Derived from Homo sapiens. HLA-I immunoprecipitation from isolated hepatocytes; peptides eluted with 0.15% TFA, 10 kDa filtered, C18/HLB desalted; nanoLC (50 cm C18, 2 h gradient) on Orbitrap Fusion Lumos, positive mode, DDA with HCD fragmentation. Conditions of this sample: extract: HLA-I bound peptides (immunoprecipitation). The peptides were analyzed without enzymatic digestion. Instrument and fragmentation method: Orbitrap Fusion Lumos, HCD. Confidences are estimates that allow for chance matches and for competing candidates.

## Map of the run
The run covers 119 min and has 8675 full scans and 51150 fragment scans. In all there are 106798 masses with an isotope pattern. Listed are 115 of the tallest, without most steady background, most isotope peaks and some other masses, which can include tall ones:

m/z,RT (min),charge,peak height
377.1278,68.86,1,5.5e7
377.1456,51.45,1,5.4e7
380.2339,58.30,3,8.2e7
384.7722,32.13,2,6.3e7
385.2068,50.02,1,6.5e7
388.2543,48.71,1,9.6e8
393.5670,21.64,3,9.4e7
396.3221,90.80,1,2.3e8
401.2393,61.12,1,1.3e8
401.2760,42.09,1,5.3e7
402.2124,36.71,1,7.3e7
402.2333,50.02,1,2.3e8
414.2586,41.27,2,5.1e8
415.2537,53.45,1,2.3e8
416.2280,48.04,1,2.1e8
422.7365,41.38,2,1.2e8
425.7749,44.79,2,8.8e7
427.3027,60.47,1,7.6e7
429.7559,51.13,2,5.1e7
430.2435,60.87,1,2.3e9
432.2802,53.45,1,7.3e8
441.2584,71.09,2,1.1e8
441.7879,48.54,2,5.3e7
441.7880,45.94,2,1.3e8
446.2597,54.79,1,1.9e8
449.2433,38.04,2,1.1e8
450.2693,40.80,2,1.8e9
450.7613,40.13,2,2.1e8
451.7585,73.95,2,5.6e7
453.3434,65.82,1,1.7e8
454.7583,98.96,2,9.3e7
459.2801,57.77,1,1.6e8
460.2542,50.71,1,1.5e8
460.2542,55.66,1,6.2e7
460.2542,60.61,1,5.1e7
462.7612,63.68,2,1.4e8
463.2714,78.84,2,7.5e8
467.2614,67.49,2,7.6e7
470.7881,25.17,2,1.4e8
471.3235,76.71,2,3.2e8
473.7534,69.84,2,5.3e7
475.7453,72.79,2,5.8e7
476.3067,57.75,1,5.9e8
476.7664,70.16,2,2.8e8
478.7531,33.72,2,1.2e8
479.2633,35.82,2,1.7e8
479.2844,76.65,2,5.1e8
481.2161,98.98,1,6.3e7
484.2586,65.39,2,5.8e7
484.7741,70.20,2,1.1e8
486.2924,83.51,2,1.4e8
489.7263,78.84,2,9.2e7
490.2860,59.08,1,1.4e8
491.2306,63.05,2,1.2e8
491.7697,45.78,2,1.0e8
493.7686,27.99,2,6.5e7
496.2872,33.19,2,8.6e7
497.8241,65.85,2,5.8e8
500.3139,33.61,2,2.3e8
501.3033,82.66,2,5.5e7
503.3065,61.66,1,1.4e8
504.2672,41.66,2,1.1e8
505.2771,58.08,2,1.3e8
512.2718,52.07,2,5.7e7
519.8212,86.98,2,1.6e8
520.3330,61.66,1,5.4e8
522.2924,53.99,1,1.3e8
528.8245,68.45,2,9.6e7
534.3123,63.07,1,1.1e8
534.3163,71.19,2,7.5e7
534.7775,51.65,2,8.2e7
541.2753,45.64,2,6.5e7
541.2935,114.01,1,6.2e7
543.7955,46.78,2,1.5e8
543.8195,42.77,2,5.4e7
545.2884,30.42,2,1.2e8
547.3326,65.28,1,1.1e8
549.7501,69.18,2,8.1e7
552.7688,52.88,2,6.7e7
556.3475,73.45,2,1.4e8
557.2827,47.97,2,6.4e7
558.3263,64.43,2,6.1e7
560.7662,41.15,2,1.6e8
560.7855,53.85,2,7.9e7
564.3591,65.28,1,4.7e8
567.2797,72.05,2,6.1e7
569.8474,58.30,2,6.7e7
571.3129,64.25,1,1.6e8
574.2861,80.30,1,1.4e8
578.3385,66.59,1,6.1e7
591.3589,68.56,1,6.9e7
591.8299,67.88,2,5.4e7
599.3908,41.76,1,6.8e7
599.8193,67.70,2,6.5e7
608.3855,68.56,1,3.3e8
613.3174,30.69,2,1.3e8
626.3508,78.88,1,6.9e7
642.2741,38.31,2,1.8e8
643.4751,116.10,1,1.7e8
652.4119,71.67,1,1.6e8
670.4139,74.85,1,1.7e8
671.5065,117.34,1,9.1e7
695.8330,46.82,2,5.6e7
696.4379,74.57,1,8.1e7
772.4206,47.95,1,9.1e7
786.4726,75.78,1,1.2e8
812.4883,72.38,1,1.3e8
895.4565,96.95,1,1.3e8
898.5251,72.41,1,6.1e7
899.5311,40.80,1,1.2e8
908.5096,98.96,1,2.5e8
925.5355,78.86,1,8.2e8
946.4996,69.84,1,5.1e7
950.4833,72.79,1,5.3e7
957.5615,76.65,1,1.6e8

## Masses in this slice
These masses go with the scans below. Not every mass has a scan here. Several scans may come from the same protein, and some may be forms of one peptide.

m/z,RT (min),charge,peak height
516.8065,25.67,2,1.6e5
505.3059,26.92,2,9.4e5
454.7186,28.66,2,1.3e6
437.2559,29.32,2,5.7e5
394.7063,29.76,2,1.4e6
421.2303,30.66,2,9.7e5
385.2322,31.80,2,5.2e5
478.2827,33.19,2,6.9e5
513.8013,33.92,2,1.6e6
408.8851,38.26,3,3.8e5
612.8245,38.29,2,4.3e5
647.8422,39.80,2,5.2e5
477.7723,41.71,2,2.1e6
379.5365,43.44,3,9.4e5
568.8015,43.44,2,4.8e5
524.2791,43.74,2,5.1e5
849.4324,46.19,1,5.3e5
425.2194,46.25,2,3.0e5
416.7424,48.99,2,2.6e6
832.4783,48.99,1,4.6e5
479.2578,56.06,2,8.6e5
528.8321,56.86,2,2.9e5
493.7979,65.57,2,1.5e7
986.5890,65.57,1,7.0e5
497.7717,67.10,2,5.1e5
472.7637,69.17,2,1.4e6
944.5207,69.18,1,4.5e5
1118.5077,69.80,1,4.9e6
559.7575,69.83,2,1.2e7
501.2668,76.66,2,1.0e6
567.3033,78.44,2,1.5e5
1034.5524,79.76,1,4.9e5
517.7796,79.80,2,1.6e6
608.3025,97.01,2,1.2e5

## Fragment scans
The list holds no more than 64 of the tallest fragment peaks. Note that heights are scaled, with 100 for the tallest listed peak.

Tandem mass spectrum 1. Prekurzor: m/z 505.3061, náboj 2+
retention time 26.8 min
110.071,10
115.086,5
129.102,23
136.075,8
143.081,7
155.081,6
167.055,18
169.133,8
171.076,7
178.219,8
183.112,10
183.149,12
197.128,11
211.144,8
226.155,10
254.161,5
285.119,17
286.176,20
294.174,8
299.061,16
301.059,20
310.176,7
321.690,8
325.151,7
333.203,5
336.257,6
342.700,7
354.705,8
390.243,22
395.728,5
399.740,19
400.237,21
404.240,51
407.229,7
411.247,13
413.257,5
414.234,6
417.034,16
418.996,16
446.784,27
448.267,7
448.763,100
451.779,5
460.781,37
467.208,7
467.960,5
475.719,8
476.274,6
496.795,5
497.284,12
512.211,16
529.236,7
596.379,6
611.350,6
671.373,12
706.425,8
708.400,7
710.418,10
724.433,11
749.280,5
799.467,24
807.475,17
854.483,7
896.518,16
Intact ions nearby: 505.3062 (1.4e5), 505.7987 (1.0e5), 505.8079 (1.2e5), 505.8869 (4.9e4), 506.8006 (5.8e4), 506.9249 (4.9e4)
Fragment ions:
286.176,y3 +PVA
414.234,y4 +Q
671.373,y6 +EK
799.467,y7 +K
400.237,y7^2
896.518,y8 +P
448.763,y8^2
211.144,b2 +LP
596.379,b5 +KEK
724.433,b6 +Q
411.247,b7^2 +P
460.781,b8^2 +V
706.425,b6-H2O
451.779,b8-H2O^2
183.149,a2
496.795,p-NH3^2
611.350,int. PKEKQ
708.400,int. PKEKQP
Candidate: LPKEKQPVA [0.99]
Source protein: Testin (TES, Q9UGI8)

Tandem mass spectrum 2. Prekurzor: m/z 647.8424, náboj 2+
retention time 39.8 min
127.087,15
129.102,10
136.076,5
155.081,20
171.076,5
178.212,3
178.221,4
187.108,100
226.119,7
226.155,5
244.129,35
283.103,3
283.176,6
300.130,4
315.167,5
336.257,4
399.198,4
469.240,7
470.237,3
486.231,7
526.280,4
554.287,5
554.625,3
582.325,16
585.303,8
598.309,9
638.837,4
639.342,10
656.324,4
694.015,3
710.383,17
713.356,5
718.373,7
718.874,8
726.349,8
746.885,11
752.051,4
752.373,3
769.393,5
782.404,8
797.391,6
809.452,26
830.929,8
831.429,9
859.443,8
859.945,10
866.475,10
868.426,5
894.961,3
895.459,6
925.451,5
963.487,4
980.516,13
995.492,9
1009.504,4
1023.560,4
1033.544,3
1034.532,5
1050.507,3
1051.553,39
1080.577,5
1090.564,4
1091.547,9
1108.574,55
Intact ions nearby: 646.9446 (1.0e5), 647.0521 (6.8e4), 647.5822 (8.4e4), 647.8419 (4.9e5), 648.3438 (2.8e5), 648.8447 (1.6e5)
Fragment ions:
187.108,y2 +PA
244.129,y3 +G
315.167,y4 +A
486.231,y6 +GN
585.303,y7 +V
713.356,y9 +GA
155.081,b2 +GP
283.176,b3 +K
469.240,b5 +GE
582.325,b6 +I
639.342,b7 +G
710.383,b8 +A
809.452,b9 +V
866.475,b10 +G
980.516,b11 +N
1051.553,b12 +A
526.280,b12^2
1108.574,b13 +G
226.119,y3-H2O
963.487,b11-NH3
1033.544,b12-H2O
1034.532,b12-NH3
1090.564,b13-H2O
1091.547,b13-NH3
127.087,a2
1023.560,a12
1080.577,a13
638.837,p-H2O^2
226.155,int. PK
300.130,int. GNAG
Candidate: GPKGEIGAVGNAGPA [0.99]
Source protein: Collagen alpha-2(I) chain (COL1A2, P08123)

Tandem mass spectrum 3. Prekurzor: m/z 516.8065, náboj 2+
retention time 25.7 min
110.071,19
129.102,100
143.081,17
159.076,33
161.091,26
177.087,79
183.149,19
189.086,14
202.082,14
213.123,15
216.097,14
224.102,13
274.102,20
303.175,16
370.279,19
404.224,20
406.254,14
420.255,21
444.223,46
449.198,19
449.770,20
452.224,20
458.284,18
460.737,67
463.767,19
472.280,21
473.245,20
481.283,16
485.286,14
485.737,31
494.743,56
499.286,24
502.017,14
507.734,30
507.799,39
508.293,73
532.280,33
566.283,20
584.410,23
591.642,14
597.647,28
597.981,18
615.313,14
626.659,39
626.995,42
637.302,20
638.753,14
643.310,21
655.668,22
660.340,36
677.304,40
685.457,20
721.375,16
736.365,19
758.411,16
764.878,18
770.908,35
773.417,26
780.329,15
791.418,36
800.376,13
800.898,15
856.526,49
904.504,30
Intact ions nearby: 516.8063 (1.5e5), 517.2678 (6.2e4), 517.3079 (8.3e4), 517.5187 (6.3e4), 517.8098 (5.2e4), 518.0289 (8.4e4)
Fragment ions:
177.087,y2 +SA
449.198,y5 +TGN
791.418,y8 +KTI
904.504,y9 +L
370.279,b3 +KLK
584.410,b5 +TI
685.457,b6 +T
856.526,b8 +GN
472.280,b9^2 +S
159.076,y2-H2O
274.102,y3-NH3
773.417,y8-H2O
420.255,b8-NH3^2
463.767,b9-NH3^2
507.799,p-H2O^2
508.293,p-NH3^2
Candidate: KLKTITGNSA [0.99]
Source protein: Nucleolar and spindle-associated protein 1 (NUSAP1, Q9BXS6)

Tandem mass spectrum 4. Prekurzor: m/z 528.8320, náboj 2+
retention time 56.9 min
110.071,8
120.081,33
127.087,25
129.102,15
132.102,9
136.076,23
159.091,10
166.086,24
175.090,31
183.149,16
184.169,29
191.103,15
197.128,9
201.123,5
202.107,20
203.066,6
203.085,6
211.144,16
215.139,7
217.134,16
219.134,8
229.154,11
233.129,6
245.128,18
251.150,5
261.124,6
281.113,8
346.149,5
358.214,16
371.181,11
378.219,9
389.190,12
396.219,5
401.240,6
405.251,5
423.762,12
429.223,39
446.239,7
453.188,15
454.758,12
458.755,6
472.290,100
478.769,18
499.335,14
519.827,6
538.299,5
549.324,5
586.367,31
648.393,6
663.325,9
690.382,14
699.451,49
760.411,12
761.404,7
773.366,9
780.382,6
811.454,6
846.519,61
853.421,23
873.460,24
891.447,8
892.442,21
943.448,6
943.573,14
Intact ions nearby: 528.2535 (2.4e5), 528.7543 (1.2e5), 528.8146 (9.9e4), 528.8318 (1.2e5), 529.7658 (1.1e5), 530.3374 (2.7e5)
Fragment ions:
499.335,y4
586.367,y5 +S
699.451,y6 +L
846.519,y7 +F
423.762,y7^2
943.573,y8 +P
472.290,y8^2
211.144,b2 +LP
358.214,b3 +F
229.154,y2-NH3
183.149,a2
519.827,p-H2O^2
120.081,Imm-F
Candidate: LPFLSPRKV [0.99]
Source protein: Dihydropyrimidine dehydrogenase [NADP(+)] (DPYD, Q12882)

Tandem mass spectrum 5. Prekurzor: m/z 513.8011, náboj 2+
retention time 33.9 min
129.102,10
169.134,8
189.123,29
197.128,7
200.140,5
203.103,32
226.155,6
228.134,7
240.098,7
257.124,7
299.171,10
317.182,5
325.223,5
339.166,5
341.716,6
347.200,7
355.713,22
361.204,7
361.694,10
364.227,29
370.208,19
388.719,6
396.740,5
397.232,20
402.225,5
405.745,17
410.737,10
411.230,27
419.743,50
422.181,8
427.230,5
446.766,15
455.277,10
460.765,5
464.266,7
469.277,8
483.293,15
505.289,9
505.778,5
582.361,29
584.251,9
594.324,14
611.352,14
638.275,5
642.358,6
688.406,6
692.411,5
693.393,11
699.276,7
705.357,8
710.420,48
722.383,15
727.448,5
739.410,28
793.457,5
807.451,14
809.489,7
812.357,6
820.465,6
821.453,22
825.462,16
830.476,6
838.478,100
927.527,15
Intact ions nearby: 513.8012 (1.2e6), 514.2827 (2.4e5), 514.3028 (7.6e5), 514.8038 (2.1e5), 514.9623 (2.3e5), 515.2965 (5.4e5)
Fragment ions:
189.123,y2 +VA
317.182,y3 +Q
830.476,y8
927.527,y9 +P
464.266,y9^2
197.128,b2 +VP
325.223,b3 +K
483.293,b5 +SA
582.361,b6 +V
710.420,b7 +Q
355.713,b7^2
838.478,b8 +Q
419.743,b8^2
469.277,b9^2 +V
299.171,y3-H2O
427.230,y4-H2O
692.411,b7-H2O
693.393,b7-NH3
347.200,b7-NH3^2
820.465,b8-H2O
821.453,b8-NH3
410.737,b8-H2O^2
411.230,b8-NH3^2
460.765,b9-NH3^2
169.134,a2
505.289,p-NH3^2
200.140,int. VQ-CO
226.155,int. PK
228.134,int. VQ
257.124,int. QQ
611.352,int. PKSAVQ
Candidate: VPKSAVQQVA [0.99]
Source protein: Zinc finger and BTB domain-containing protein 11 (ZBTB11, O95625)

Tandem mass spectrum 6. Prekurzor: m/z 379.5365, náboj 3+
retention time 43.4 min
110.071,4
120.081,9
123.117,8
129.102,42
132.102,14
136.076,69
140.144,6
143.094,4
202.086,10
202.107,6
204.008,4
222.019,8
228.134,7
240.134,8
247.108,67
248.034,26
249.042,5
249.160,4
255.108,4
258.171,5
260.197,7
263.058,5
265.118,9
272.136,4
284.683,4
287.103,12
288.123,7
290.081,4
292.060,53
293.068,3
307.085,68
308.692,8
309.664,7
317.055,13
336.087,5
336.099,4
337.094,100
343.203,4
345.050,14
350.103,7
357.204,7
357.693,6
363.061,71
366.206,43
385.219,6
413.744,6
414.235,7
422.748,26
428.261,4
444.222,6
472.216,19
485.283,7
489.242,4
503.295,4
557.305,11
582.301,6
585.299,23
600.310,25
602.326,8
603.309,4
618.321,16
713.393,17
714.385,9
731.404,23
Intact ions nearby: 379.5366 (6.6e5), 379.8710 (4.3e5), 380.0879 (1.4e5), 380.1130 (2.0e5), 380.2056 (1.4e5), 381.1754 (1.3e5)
Fragment ions:
132.102,y1 +L
260.197,y2 +K
308.692,y5^2 +RAE
731.404,y6 +D
366.206,y6^2
422.748,y7^2 +L
713.393,y6-H2O
357.204,y6-H2O^2
357.693,y6-NH3^2
413.744,y7-H2O^2
414.235,y7-NH3^2
265.118,a2
385.219,int. LDR
472.216,int. DRAE
485.283,int. RAEK
136.076,Imm-Y
Candidate: EYLDRAEKL [0.99]
Source protein: Vacuolar protein sorting-associated protein 4B (VPS4B, O75351)

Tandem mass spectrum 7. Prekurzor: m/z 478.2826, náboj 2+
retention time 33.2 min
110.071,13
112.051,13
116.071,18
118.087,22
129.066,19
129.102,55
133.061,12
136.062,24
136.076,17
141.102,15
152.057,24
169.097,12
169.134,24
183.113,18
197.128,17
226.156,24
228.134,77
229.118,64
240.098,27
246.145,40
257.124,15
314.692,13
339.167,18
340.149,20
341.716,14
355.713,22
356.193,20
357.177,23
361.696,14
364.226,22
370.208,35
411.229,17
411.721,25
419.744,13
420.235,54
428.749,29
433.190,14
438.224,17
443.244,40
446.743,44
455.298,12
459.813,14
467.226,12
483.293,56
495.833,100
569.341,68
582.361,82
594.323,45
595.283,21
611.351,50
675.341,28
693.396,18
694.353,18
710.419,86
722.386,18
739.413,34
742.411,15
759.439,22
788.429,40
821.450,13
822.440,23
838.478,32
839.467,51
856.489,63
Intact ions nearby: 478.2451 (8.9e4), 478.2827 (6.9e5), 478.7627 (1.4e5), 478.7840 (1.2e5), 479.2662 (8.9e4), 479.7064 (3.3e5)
Relative to scan 5, this peptide measures about 71.04 Da lighter. Shared peaks include scan 5's b2, b5, b6, b7, b7^2, b8 and b8^2. Shifted by that mass, divided by the ion's charge: that scan's y2 to 118.087 (y1 here), y3 to 246.145 (y2 here), y8 to 759.439 (y7 here), y9 to 856.489 (y8 here), y9^2 to 428.749 (y8^2 here).
Fragment ions:
118.087,y1 +V
246.145,y2 +Q
759.439,y7
856.489,y8 +P
428.749,y8^2
197.128,b2 +VP
483.293,b5 +KSA
582.361,b6 +V
710.419,b7 +Q
355.713,b7^2
838.478,b8 +Q
419.744,b8^2
228.134,y2-H2O
229.118,y2-NH3
356.193,y3-H2O
357.177,y3-NH3
742.411,y7-NH3
839.467,y8-NH3
420.235,y8-NH3^2
693.396,b7-NH3
821.450,b8-NH3
411.229,b8-NH3^2
169.134,a2
455.298,a5
611.351,int. PKSAVQ
Candidate: VPKSAVQQV [0.99]
Source protein: Zinc finger and BTB domain-containing protein 11 (ZBTB11, O95625)

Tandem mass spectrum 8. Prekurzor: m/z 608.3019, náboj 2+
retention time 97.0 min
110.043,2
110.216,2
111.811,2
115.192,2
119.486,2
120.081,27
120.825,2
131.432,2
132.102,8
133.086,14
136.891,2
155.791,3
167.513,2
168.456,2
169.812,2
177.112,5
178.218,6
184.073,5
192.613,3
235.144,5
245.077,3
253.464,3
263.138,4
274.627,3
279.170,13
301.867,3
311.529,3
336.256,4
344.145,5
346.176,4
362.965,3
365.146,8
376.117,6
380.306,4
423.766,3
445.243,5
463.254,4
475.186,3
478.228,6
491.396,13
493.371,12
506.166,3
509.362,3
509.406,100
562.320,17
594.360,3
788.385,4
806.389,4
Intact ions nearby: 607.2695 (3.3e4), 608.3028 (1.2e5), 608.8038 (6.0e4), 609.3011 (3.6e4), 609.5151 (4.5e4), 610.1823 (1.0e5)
Fragment ions:
132.102,y1 +L
279.170,y2 +F
263.138,b2 +VY
463.254,b4 +TV
562.320,b5 +V
806.389,b7 +DE
346.176,b3-H2O
445.243,b4-H2O
788.385,b7-H2O
235.144,a2
344.145,int. VDE
376.117,int. DEM
475.186,int. VDEM
120.081,Imm-F
Candidate: VYTVVDEMFL [0.99]
Source protein: AP-2 complex subunit sigma (AP2S1, P53680)

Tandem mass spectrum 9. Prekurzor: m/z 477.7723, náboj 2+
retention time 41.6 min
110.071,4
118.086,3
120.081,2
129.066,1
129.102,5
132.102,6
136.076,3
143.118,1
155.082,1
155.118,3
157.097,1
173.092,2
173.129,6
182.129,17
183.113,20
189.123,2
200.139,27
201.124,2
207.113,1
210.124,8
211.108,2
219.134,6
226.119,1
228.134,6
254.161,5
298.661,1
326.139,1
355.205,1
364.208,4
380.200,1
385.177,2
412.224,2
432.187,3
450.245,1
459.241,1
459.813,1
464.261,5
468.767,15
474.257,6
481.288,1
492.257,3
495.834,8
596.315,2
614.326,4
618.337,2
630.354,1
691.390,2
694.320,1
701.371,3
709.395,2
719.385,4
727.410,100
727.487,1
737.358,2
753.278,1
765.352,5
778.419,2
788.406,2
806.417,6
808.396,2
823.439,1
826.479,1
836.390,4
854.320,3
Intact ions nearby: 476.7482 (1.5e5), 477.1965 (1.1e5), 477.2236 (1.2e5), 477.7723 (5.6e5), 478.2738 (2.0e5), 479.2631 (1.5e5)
Fragment ions:
132.102,y1 +L
219.134,y2 +S
474.257,y5 +PGT
630.354,y6 +R
727.410,y7 +P
364.208,y7^2
826.479,y8 +V
228.134,b2 +QV
481.288,b4 +PR
823.439,b8
412.224,b8^2
201.124,y2-H2O
709.395,y7-H2O
355.205,y7-H2O^2
210.124,b2-H2O
211.108,b2-NH3
464.261,b4-NH3
618.337,b6-NH3
719.385,b7-NH3
806.417,b8-NH3
200.139,a2
468.767,p-H2O^2
155.082,int. PG
254.161,int. PR
596.315,int. PRPGTS
Candidate: QVPRPGTSL [0.99]
Source protein: Tetratricopeptide repeat protein 8 (TTC8, Q8TAM2)

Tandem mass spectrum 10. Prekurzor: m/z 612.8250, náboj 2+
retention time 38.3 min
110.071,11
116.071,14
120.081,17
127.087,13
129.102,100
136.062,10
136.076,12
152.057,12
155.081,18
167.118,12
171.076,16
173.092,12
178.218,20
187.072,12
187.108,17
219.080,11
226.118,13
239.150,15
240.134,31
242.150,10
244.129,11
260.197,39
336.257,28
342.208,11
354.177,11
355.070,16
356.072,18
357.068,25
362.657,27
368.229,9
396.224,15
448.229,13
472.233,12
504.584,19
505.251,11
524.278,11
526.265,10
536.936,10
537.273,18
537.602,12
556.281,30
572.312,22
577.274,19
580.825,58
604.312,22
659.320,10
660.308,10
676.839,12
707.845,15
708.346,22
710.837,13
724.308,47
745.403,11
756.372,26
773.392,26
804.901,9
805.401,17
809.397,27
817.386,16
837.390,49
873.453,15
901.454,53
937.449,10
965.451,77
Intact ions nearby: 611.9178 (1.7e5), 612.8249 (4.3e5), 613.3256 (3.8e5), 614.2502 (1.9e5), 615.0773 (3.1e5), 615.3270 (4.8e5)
Fragment ions:
260.197,y2 +KL
448.229,b3 +RYQ
577.274,b4 +E
724.308,b5 +M(ox)
362.657,b5^2
837.390,b6 +I
965.451,b7 +Q
526.265,y8-NH3^2
660.308,b5-CH4SO
773.392,b6-CH4SO
901.454,b7-CH4SO
809.397,a6
937.449,a7
580.825,p-CH4SO^2
604.312,p-NH3^2
136.076,Imm-Y
Candidate: RYQEM(ox)IQKL [0.99]
Source protein: Sodium channel and clathrin linker 1 (SCLT1, Q96NL6)

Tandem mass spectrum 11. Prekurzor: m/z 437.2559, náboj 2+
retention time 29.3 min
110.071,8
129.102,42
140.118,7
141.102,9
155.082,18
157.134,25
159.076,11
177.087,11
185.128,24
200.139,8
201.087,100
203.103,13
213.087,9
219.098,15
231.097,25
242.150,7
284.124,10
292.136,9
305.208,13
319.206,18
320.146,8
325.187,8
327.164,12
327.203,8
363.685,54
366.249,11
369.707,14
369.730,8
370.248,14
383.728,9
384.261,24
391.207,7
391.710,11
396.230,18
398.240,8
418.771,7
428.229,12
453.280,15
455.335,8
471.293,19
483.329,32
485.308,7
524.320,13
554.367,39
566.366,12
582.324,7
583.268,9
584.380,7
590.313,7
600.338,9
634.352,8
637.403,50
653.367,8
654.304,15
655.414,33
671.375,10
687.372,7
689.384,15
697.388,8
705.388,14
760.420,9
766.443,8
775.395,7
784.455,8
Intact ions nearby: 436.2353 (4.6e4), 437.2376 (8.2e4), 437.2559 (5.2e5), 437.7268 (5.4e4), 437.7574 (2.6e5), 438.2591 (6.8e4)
Fragment ions:
219.098,y2 +EA
320.146,y3 +T
689.384,y7
760.420,y8 +A
185.128,b2 +LA
384.261,b4 +KA
483.329,b5 +V
554.367,b6 +A
655.414,b7 +T
784.455,b8 +E
201.087,y2-H2O
671.375,y7-H2O
366.249,b4-H2O
637.403,b7-H2O
319.206,b7-H2O^2
766.443,b8-H2O
383.728,b8-H2O^2
157.134,a2
455.335,a5
200.139,int. AK
203.103,int. TE-CO
213.087,int. TE-H2O
231.097,int. TE
242.150,int. AVA
370.248,int. AKAV
Candidate: LAKAVATEA [0.99]
Source protein: Vacuolar protein sorting-associated protein 4B (VPS4B, O75351) (or a close relative)

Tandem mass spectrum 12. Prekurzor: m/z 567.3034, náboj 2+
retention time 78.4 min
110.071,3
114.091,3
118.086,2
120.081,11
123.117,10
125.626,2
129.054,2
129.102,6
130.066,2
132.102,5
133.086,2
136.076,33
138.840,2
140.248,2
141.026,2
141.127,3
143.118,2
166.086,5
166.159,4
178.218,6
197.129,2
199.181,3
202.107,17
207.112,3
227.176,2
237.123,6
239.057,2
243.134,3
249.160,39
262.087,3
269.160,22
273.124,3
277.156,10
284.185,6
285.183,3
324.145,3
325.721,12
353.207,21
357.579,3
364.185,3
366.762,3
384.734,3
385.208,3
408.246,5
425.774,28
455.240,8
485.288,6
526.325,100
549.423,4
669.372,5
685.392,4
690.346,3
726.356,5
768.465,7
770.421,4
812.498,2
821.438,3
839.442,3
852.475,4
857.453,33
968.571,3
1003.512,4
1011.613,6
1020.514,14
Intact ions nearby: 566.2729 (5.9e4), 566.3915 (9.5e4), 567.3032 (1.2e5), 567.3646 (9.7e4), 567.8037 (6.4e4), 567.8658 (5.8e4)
Fragment ions:
132.102,y1 +L
269.160,y2 +H
455.240,y3 +W
669.372,y5 +TL
770.421,y6 +T
857.453,y7 +S
1020.514,y8 +Y
277.156,b2 +IY
364.185,b3 +S
114.091,y1-H2O
839.442,y7-H2O
249.160,a2
110.071,Imm-H
136.076,Imm-Y
Candidate: IYSTTLWHL [0.99]
Source protein: Cell division cycle protein 27 homolog (CDC27, P30260)

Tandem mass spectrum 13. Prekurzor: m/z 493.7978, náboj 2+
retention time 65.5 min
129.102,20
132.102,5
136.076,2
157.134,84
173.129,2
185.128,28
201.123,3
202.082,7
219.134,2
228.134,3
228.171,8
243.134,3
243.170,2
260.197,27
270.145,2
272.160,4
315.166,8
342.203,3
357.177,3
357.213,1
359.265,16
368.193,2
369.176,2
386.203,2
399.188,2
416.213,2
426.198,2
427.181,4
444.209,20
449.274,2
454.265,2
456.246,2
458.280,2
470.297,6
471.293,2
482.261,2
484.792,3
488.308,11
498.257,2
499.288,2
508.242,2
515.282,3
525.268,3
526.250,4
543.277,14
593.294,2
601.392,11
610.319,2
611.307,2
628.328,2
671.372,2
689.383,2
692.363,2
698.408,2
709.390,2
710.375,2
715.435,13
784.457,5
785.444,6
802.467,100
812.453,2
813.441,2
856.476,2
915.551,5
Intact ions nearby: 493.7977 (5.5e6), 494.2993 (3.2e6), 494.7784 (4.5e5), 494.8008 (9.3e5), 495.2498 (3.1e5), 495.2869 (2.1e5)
Fragment ions:
132.102,y1 +L
260.197,y2 +K
359.265,y3 +V
488.308,y4 +E
601.392,y5 +L
715.435,y6 +N
802.467,y7 +S
915.551,y8 +L
458.280,y8^2
185.128,b2 +AL
272.160,b3 +S
386.203,b4 +N
499.288,b5 +L
628.328,b6 +E
243.170,y2-NH3
470.297,y4-H2O
698.408,y6-NH3
784.457,y7-H2O
785.444,y7-NH3
449.274,y8-H2O^2
368.193,b4-H2O
369.176,b4-NH3
482.261,b5-NH3
610.319,b6-H2O
611.307,b6-NH3
709.390,b7-H2O
710.375,b7-NH3
157.134,a2
471.293,a5
484.792,p-H2O^2
173.129,int. LS-CO
201.123,int. LS
202.082,int. SN
228.134,int. NL
228.171,int. VK
243.134,int. LE
315.166,int. LSN
342.203,int. LEV
357.177,int. NLE
357.213,int. EVK
444.209,int. SNLE
456.246,int. NLEV
Candidate: ALSNLEVKL [0.99]
Source protein: Fermitin family homolog 3 (FERMT3, Q86UX7)

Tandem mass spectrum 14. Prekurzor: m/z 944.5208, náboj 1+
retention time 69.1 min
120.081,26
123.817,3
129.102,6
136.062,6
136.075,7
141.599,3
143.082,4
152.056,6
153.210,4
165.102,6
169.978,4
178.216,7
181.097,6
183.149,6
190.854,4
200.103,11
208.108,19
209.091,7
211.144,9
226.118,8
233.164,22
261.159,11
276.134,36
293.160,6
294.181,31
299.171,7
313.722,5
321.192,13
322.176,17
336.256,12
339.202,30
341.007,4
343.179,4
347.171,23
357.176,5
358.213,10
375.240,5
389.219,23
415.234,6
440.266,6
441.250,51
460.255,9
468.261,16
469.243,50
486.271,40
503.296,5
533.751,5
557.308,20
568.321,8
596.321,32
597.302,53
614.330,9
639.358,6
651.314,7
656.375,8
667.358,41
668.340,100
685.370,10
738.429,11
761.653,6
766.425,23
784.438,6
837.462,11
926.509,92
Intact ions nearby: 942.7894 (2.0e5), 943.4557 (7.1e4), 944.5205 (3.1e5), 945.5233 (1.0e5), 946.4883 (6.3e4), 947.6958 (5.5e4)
Fragment ions:
226.118,b2 +QP
339.202,b3 +L
486.271,b4 +F
614.330,b5 +Q
685.370,b6 +A
784.438,b7 +V
143.082,y2-H2O
468.261,b4-H2O
469.243,b4-NH3
596.321,b5-H2O
597.302,b5-NH3
667.358,b6-H2O
668.340,b6-NH3
766.425,b7-H2O
837.462,b8-H2O
926.509,p-H2O
183.149,int. PL-CO
200.103,int. QA
211.144,int. PL
233.164,int. LF-CO
261.159,int. LF
276.134,int. FQ
299.171,int. QAV
347.171,int. FQA
358.213,int. PLF
389.219,int. LFQ
460.255,int. LFQA
557.308,int. PLFQA
656.375,int. PLFQAV
120.081,Imm-F
Candidate: QPLFQAVAA [0.95]
Source protein: Fermitin family homolog 3 (FERMT3, Q86UX7)

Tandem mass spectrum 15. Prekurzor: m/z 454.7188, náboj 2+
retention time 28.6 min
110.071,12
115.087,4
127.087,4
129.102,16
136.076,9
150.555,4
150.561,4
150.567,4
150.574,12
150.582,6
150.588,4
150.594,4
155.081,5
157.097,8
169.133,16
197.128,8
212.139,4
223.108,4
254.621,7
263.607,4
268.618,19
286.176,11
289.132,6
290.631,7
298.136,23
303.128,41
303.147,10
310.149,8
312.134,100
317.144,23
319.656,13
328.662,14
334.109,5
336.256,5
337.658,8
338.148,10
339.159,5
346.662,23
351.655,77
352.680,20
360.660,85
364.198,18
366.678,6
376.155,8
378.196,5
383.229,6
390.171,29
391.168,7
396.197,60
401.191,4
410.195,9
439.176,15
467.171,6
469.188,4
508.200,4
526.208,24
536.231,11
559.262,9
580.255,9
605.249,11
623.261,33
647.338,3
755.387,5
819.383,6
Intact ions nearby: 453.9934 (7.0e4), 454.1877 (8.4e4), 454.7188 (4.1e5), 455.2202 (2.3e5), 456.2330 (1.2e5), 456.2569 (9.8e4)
Fragment ions:
286.176,y3 +PVA
383.229,y4 +P
469.188,b4
526.208,b5 +G
263.607,b5^2
623.261,b6 +P
312.134,b6^2
360.660,b7^2 +P
819.383,b8 +V
410.195,b8^2
508.200,b5-H2O
559.262,b6-CH4SO
605.249,b6-H2O
303.128,b6-H2O^2
351.655,b7-H2O^2
755.387,b8-CH4SO
401.191,b8-H2O^2
157.097,a2
127.087,int. GP-CO
155.081,int. GP
169.133,int. PV-CO
197.128,int. PV
439.176,int. PM(ox)HG
536.231,int. PM(ox)HGP
110.071,Imm-H
Candidate: SPM(ox)HGPPVA [0.95]
Source protein: Actin-binding protein WASF3 (WASF3, Q9UPY6)

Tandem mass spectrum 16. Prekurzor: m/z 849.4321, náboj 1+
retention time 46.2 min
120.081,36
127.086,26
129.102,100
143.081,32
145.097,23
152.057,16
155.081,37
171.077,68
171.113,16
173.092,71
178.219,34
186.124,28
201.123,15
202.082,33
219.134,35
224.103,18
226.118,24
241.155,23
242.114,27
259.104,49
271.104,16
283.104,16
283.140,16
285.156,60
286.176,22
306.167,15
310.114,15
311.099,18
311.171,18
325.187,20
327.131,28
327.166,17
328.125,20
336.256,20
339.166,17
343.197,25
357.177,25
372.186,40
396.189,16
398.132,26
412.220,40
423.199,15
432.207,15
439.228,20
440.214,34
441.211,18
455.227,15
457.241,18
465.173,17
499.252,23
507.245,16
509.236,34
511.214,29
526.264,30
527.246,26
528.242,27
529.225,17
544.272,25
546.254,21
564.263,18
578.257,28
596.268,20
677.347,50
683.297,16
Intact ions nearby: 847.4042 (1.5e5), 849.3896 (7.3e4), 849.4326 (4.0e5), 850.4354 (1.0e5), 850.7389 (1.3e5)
Fragment ions:
219.134,y2 +SL
306.167,y3 +S
507.245,y5 +NS
564.263,y6 +G
677.347,y7 +L
173.092,b2 +TA
286.176,b3 +L
343.197,b4 +G
457.241,b5 +N
544.272,b6 +S
201.123,y2-H2O
546.254,y6-H2O
325.187,b4-H2O
439.228,b5-H2O
440.214,b5-NH3
526.264,b6-H2O
527.246,b6-NH3
145.097,a2
259.104,int. GNS
285.156,int. LGN
372.186,int. LGNS
Candidate: TALGNSSSL [0.99]
Source protein: Sialic acid-binding Ig-like lectin 7 (SIGLEC7, Q9Y286)

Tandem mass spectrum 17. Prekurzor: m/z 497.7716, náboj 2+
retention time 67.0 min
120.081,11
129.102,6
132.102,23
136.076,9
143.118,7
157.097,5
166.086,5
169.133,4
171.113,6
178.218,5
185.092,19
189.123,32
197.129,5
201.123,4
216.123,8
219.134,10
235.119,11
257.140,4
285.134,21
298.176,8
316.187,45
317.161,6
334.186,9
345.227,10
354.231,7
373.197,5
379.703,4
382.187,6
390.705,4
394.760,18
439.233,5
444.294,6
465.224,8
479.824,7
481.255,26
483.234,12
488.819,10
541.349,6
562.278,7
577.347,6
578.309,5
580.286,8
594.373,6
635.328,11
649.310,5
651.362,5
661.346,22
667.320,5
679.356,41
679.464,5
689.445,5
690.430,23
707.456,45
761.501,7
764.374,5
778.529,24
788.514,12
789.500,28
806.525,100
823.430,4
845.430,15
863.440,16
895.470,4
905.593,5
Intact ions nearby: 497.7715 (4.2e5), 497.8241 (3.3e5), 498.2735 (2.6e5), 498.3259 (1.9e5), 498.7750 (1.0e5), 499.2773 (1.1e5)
Fragment ions:
132.102,y1 +I
219.134,y2 +S
316.187,y3 +P
895.470,y8
197.129,b2 +VP
334.186,b3 +H
481.255,b4 +F
578.309,b5 +P
679.356,b6 +T
863.440,b8 +PS
201.123,y2-H2O
298.176,y3-H2O
390.705,y7-H2O^2
439.233,y8-H2O^2
379.703,b7-H2O^2
845.430,b8-H2O
169.133,a2
651.362,a6
382.187,int. PHF
483.234,int. HFPT
580.286,int. PHFPT
120.081,Imm-F
Candidate: VPHFPTPSI [0.99]
Source protein: Protein transport protein Sec16A (SEC16A, O15027)

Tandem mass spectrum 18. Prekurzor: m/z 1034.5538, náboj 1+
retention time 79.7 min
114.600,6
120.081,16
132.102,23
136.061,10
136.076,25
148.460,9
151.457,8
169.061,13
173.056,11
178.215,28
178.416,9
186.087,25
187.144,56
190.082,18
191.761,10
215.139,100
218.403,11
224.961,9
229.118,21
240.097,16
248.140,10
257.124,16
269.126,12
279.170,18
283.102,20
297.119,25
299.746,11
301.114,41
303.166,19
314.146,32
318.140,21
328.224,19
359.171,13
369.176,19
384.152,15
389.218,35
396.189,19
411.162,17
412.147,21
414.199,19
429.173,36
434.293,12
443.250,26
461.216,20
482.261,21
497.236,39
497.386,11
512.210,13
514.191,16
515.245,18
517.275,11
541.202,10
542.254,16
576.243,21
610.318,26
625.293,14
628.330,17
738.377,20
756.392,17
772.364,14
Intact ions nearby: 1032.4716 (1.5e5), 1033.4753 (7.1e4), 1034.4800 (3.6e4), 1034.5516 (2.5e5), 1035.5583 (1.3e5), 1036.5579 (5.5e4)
Fragment ions:
132.102,y1 +L
279.170,y2 +F
215.139,b2 +TL
328.224,b3 +I
443.250,b4 +D
628.330,b6 +GQ
756.392,b7 +Q
389.218,y3-H2O
517.275,y4-H2O
482.261,b5-H2O
610.318,b6-H2O
738.377,b7-H2O
187.144,a2
301.114,int. DGQ
314.146,int. GQQ
414.199,int. IDGQ
429.173,int. DGQQ
461.216,int. GQQF
120.081,Imm-F
Candidate: TLIDGQQFL [0.99]
Source protein: Exocyst complex component 3-like protein (EXOC3L1, Q86VI1)

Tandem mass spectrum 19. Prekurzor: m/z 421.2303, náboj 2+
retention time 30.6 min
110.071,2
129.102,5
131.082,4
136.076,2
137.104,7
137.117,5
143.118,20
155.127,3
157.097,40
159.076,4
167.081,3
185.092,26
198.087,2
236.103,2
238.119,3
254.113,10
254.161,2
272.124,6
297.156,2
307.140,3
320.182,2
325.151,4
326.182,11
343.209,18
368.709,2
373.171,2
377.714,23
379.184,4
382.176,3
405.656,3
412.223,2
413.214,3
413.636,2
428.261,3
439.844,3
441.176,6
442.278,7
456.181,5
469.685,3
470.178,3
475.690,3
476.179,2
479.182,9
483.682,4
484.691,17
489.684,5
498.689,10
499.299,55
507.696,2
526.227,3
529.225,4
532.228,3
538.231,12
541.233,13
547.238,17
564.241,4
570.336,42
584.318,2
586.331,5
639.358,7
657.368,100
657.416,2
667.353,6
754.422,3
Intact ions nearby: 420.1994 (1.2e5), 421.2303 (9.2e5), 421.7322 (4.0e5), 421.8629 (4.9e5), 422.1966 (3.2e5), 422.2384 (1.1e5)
Fragment ions:
343.209,y3 +PRA
442.278,y4 +V
499.299,y5 +G
570.336,y6 +A
657.368,y7 +S
754.422,y8 +P
377.714,y8^2
185.092,b2 +SP
272.124,b3 +S
326.182,y3-NH3
639.358,y7-H2O
320.182,y7-H2O^2
368.709,y8-H2O^2
167.081,b2-H2O
254.113,b3-H2O
325.151,b4-H2O
382.176,b5-H2O
157.097,a2
412.223,p-H2O^2
131.082,int. SA-CO
159.076,int. SA
254.161,int. PR
Candidate: SPSAGVPRA [0.99]
Source protein: Calpain-15 (CAPN15, O75808)

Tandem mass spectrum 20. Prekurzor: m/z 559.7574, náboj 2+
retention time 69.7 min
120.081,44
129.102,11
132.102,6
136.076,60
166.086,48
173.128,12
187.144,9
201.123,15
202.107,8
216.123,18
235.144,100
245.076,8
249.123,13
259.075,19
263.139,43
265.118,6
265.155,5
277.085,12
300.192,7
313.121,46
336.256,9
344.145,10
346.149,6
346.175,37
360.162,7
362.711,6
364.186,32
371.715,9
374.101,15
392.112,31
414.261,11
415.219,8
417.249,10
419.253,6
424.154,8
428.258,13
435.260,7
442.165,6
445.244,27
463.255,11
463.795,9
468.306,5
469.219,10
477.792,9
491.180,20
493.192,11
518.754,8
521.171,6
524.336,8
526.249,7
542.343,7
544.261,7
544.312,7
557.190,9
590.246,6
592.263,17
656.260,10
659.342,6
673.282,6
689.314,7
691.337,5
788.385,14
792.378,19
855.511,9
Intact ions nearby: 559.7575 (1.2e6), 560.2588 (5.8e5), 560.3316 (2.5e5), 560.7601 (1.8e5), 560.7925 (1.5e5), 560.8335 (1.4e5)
Fragment ions:
166.086,y1 +F
313.121,y2 +M(ox)
442.165,y3 +E
557.190,y4 +D
656.260,y5 +V
263.139,b2 +VY
364.186,b3 +T
463.255,b4 +V
249.123,y2-CH4SO
424.154,y3-H2O
493.192,y4-CH4SO
592.263,y5-CH4SO
792.378,y7-CH4SO
346.175,b3-H2O
445.244,b4-H2O
544.312,b5-H2O
659.342,b6-H2O
788.385,b7-H2O
235.144,a2
435.260,a4
173.128,int. TV-CO
201.123,int. TV
245.076,int. DE
259.075,int. EM(ox)-H2O
265.118,int. YT
277.085,int. EM(ox)
300.192,int. TVV
344.145,int. VDE
374.101,int. DEM(ox)-H2O
392.112,int. DEM(ox)
415.219,int. TVVD
491.180,int. VDEM(ox)
120.081,Imm-F
136.076,Imm-Y
Candidate: VYTVVDEM(ox)F [0.99]
Source protein: AP-2 complex subunit sigma (AP2S1, P53680)

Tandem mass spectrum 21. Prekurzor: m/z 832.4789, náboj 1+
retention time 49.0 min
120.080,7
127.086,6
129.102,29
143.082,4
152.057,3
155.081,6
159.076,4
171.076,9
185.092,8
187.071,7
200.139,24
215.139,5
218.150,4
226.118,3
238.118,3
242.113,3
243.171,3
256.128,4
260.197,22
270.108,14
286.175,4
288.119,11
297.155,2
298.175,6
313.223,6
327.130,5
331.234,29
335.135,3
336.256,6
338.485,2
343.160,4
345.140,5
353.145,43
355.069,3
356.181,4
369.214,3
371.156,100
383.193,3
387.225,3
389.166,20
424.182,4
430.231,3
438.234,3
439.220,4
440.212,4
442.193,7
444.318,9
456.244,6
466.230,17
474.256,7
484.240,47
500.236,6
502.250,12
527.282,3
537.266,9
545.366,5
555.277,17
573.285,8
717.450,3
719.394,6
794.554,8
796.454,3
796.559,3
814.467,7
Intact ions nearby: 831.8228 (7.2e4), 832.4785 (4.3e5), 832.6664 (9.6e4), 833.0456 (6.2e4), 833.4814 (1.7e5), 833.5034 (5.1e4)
Fragment ions:
260.197,y2 +KI
331.234,y3 +A
444.318,y4 +I
545.366,y5 +T
717.450,y7 +AT
187.071,b2 +DA
288.119,b3 +T
389.166,b4 +T
502.250,b5 +I
573.285,b6 +A
313.223,y3-H2O
371.156,b4-H2O
484.240,b5-H2O
555.277,b6-H2O
159.076,a2
474.256,a5
814.467,p-H2O
200.139,int. AK
215.139,int. TI
286.175,int. TIA
387.225,int. ATTI
Candidate: DATTIAKI [0.99]
Source protein: Phosphatidylinositol 4,5-bisphosphate 3-kinase catalytic subunit gamma isoform (PIK3CG, P48736)

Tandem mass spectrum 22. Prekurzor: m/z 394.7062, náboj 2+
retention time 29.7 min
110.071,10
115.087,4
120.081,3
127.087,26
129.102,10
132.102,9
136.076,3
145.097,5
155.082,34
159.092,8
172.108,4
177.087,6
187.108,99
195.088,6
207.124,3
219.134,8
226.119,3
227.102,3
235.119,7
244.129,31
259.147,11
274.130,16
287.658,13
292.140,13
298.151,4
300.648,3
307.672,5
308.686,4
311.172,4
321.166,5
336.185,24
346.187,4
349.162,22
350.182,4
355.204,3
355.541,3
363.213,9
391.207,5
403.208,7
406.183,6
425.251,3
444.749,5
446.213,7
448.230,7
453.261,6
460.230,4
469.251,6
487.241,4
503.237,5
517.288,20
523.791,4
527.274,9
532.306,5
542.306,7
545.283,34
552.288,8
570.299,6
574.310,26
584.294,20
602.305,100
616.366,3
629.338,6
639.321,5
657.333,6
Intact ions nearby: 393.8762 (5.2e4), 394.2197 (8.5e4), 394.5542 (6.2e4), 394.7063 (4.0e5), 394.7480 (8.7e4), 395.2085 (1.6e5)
Fragment ions:
187.108,y2 +PA
244.129,y3 +G
155.082,b2 +GP
292.140,b3 +H
349.162,b4 +G
446.213,b5 +P
545.283,b6 +V
602.305,b7 +G
350.182,b8^2 +P
226.119,y3-H2O
274.130,b3-H2O
527.274,b6-H2O
584.294,b7-H2O
127.087,a2
321.166,a4
517.288,a6
574.310,a7
195.088,int. HG
207.124,int. PH-CO
235.119,int. PH
311.172,int. GPVG
391.207,int. HGPV
110.071,Imm-H
Candidate: GPHGPVGPA [0.99]
Source protein: Collagen alpha-2(I) chain (COL1A2, P08123)

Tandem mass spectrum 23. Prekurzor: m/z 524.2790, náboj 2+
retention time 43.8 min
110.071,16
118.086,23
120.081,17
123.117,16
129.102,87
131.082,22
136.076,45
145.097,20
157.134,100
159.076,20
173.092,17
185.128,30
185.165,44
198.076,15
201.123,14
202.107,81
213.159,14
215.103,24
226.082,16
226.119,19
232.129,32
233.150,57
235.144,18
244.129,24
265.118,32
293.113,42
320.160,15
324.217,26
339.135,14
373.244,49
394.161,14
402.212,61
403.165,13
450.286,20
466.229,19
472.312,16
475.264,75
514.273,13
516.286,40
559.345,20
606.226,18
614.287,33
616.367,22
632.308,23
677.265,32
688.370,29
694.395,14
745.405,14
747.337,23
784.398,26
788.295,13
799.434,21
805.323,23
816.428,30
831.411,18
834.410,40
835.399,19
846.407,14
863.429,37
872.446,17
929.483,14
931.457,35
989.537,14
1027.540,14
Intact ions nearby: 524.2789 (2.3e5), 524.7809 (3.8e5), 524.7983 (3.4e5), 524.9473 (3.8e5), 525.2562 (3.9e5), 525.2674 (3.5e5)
Fragment ions:
118.086,y1 +V
232.129,y2 +N
863.429,y7
185.128,b2 +AL
688.370,b6
816.428,b7 +Q
215.103,y2-NH3
799.434,y7-CH4SO
846.407,y7-NH3
157.134,a2
Candidate: ALDKM(ox)LQNV [0.99]
Source protein: Dipeptidyl peptidase 4 (DPP4, P27487)

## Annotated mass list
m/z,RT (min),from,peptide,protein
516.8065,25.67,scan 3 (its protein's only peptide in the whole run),KLKTITGNSA,NUSAP1 (rests on one peptide)
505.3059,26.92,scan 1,LPKEKQPVA,TES
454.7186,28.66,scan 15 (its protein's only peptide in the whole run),SPM(ox)HGPPVA,WASF3 (rests on one peptide)
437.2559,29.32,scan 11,LAKAVATEA,VPS4B (or a close relative)
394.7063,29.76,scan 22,GPHGPVGPA,COL1A2
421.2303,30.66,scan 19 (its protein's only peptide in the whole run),SPSAGVPRA,CAPN15 (rests on one peptide)
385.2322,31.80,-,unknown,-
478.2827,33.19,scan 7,VPKSAVQQV,ZBTB11
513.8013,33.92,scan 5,VPKSAVQQVA,ZBTB11
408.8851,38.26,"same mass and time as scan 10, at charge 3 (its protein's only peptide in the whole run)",RYQEM(ox)IQKL,SCLT1 (rests on one peptide)
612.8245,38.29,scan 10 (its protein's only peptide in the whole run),RYQEM(ox)IQKL,SCLT1 (rests on one peptide)
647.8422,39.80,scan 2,GPKGEIGAVGNAGPA,COL1A2
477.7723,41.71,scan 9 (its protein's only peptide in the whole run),QVPRPGTSL,TTC8 (rests on one peptide)
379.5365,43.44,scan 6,EYLDRAEKL,VPS4B
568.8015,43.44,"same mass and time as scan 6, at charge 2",EYLDRAEKL,VPS4B
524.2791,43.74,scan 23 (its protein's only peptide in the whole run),ALDKM(ox)LQNV,DPP4 (rests on one peptide)
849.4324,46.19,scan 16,TALGNSSSL,SIGLEC7
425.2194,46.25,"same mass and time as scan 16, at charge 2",TALGNSSSL,SIGLEC7
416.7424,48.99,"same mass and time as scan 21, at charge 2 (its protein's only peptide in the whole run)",DATTIAKI,PIK3CG (rests on one peptide)
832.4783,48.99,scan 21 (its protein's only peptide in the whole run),DATTIAKI,PIK3CG (rests on one peptide)
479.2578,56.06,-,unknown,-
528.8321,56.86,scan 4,LPFLSPRKV,DPYD
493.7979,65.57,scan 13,ALSNLEVKL,FERMT3
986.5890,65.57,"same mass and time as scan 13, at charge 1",ALSNLEVKL,FERMT3
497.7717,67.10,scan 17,VPHFPTPSI,SEC16A
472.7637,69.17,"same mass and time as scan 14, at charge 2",QPLFQAVAA,FERMT3
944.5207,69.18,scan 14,QPLFQAVAA,FERMT3
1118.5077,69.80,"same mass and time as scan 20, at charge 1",VYTVVDEM(ox)F,AP2S1
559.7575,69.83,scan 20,VYTVVDEM(ox)F,AP2S1
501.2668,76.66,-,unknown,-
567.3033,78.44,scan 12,IYSTTLWHL,CDC27
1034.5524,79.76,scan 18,TLIDGQQFL,EXOC3L1
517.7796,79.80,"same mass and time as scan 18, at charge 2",TLIDGQQFL,EXOC3L1
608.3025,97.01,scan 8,VYTVVDEMFL,AP2S1

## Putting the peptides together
- Scans 2 and 22: 2 peptides of Collagen alpha-2(I) chain (COL1A2, P08123). These scans cover residues 262-276 and 964-972 of its 1366 residues.
- Scans 5 and 7: 2 peptides of Zinc finger and BTB domain-containing protein 11 (ZBTB11, O95625). These scans cover residues 534-543 of its 1053 residues.
- Scans 6 and 11: 2 peptides of Vacuolar protein sorting-associated protein 4B (VPS4B, O75351). These scans cover residues 64-72 and 183-191 of its 444 residues. 1 of the peptides could also come from a close relative.
- Scans 8 and 20: 2 peptides of AP-2 complex subunit sigma (AP2S1, P53680). These scans cover residues 110-119 of its 142 residues.
- Scans 13 and 14: 2 peptides of Fermitin family homolog 3 (FERMT3, Q86UX7). These scans cover residues 118-126 and 326-334 of its 667 residues.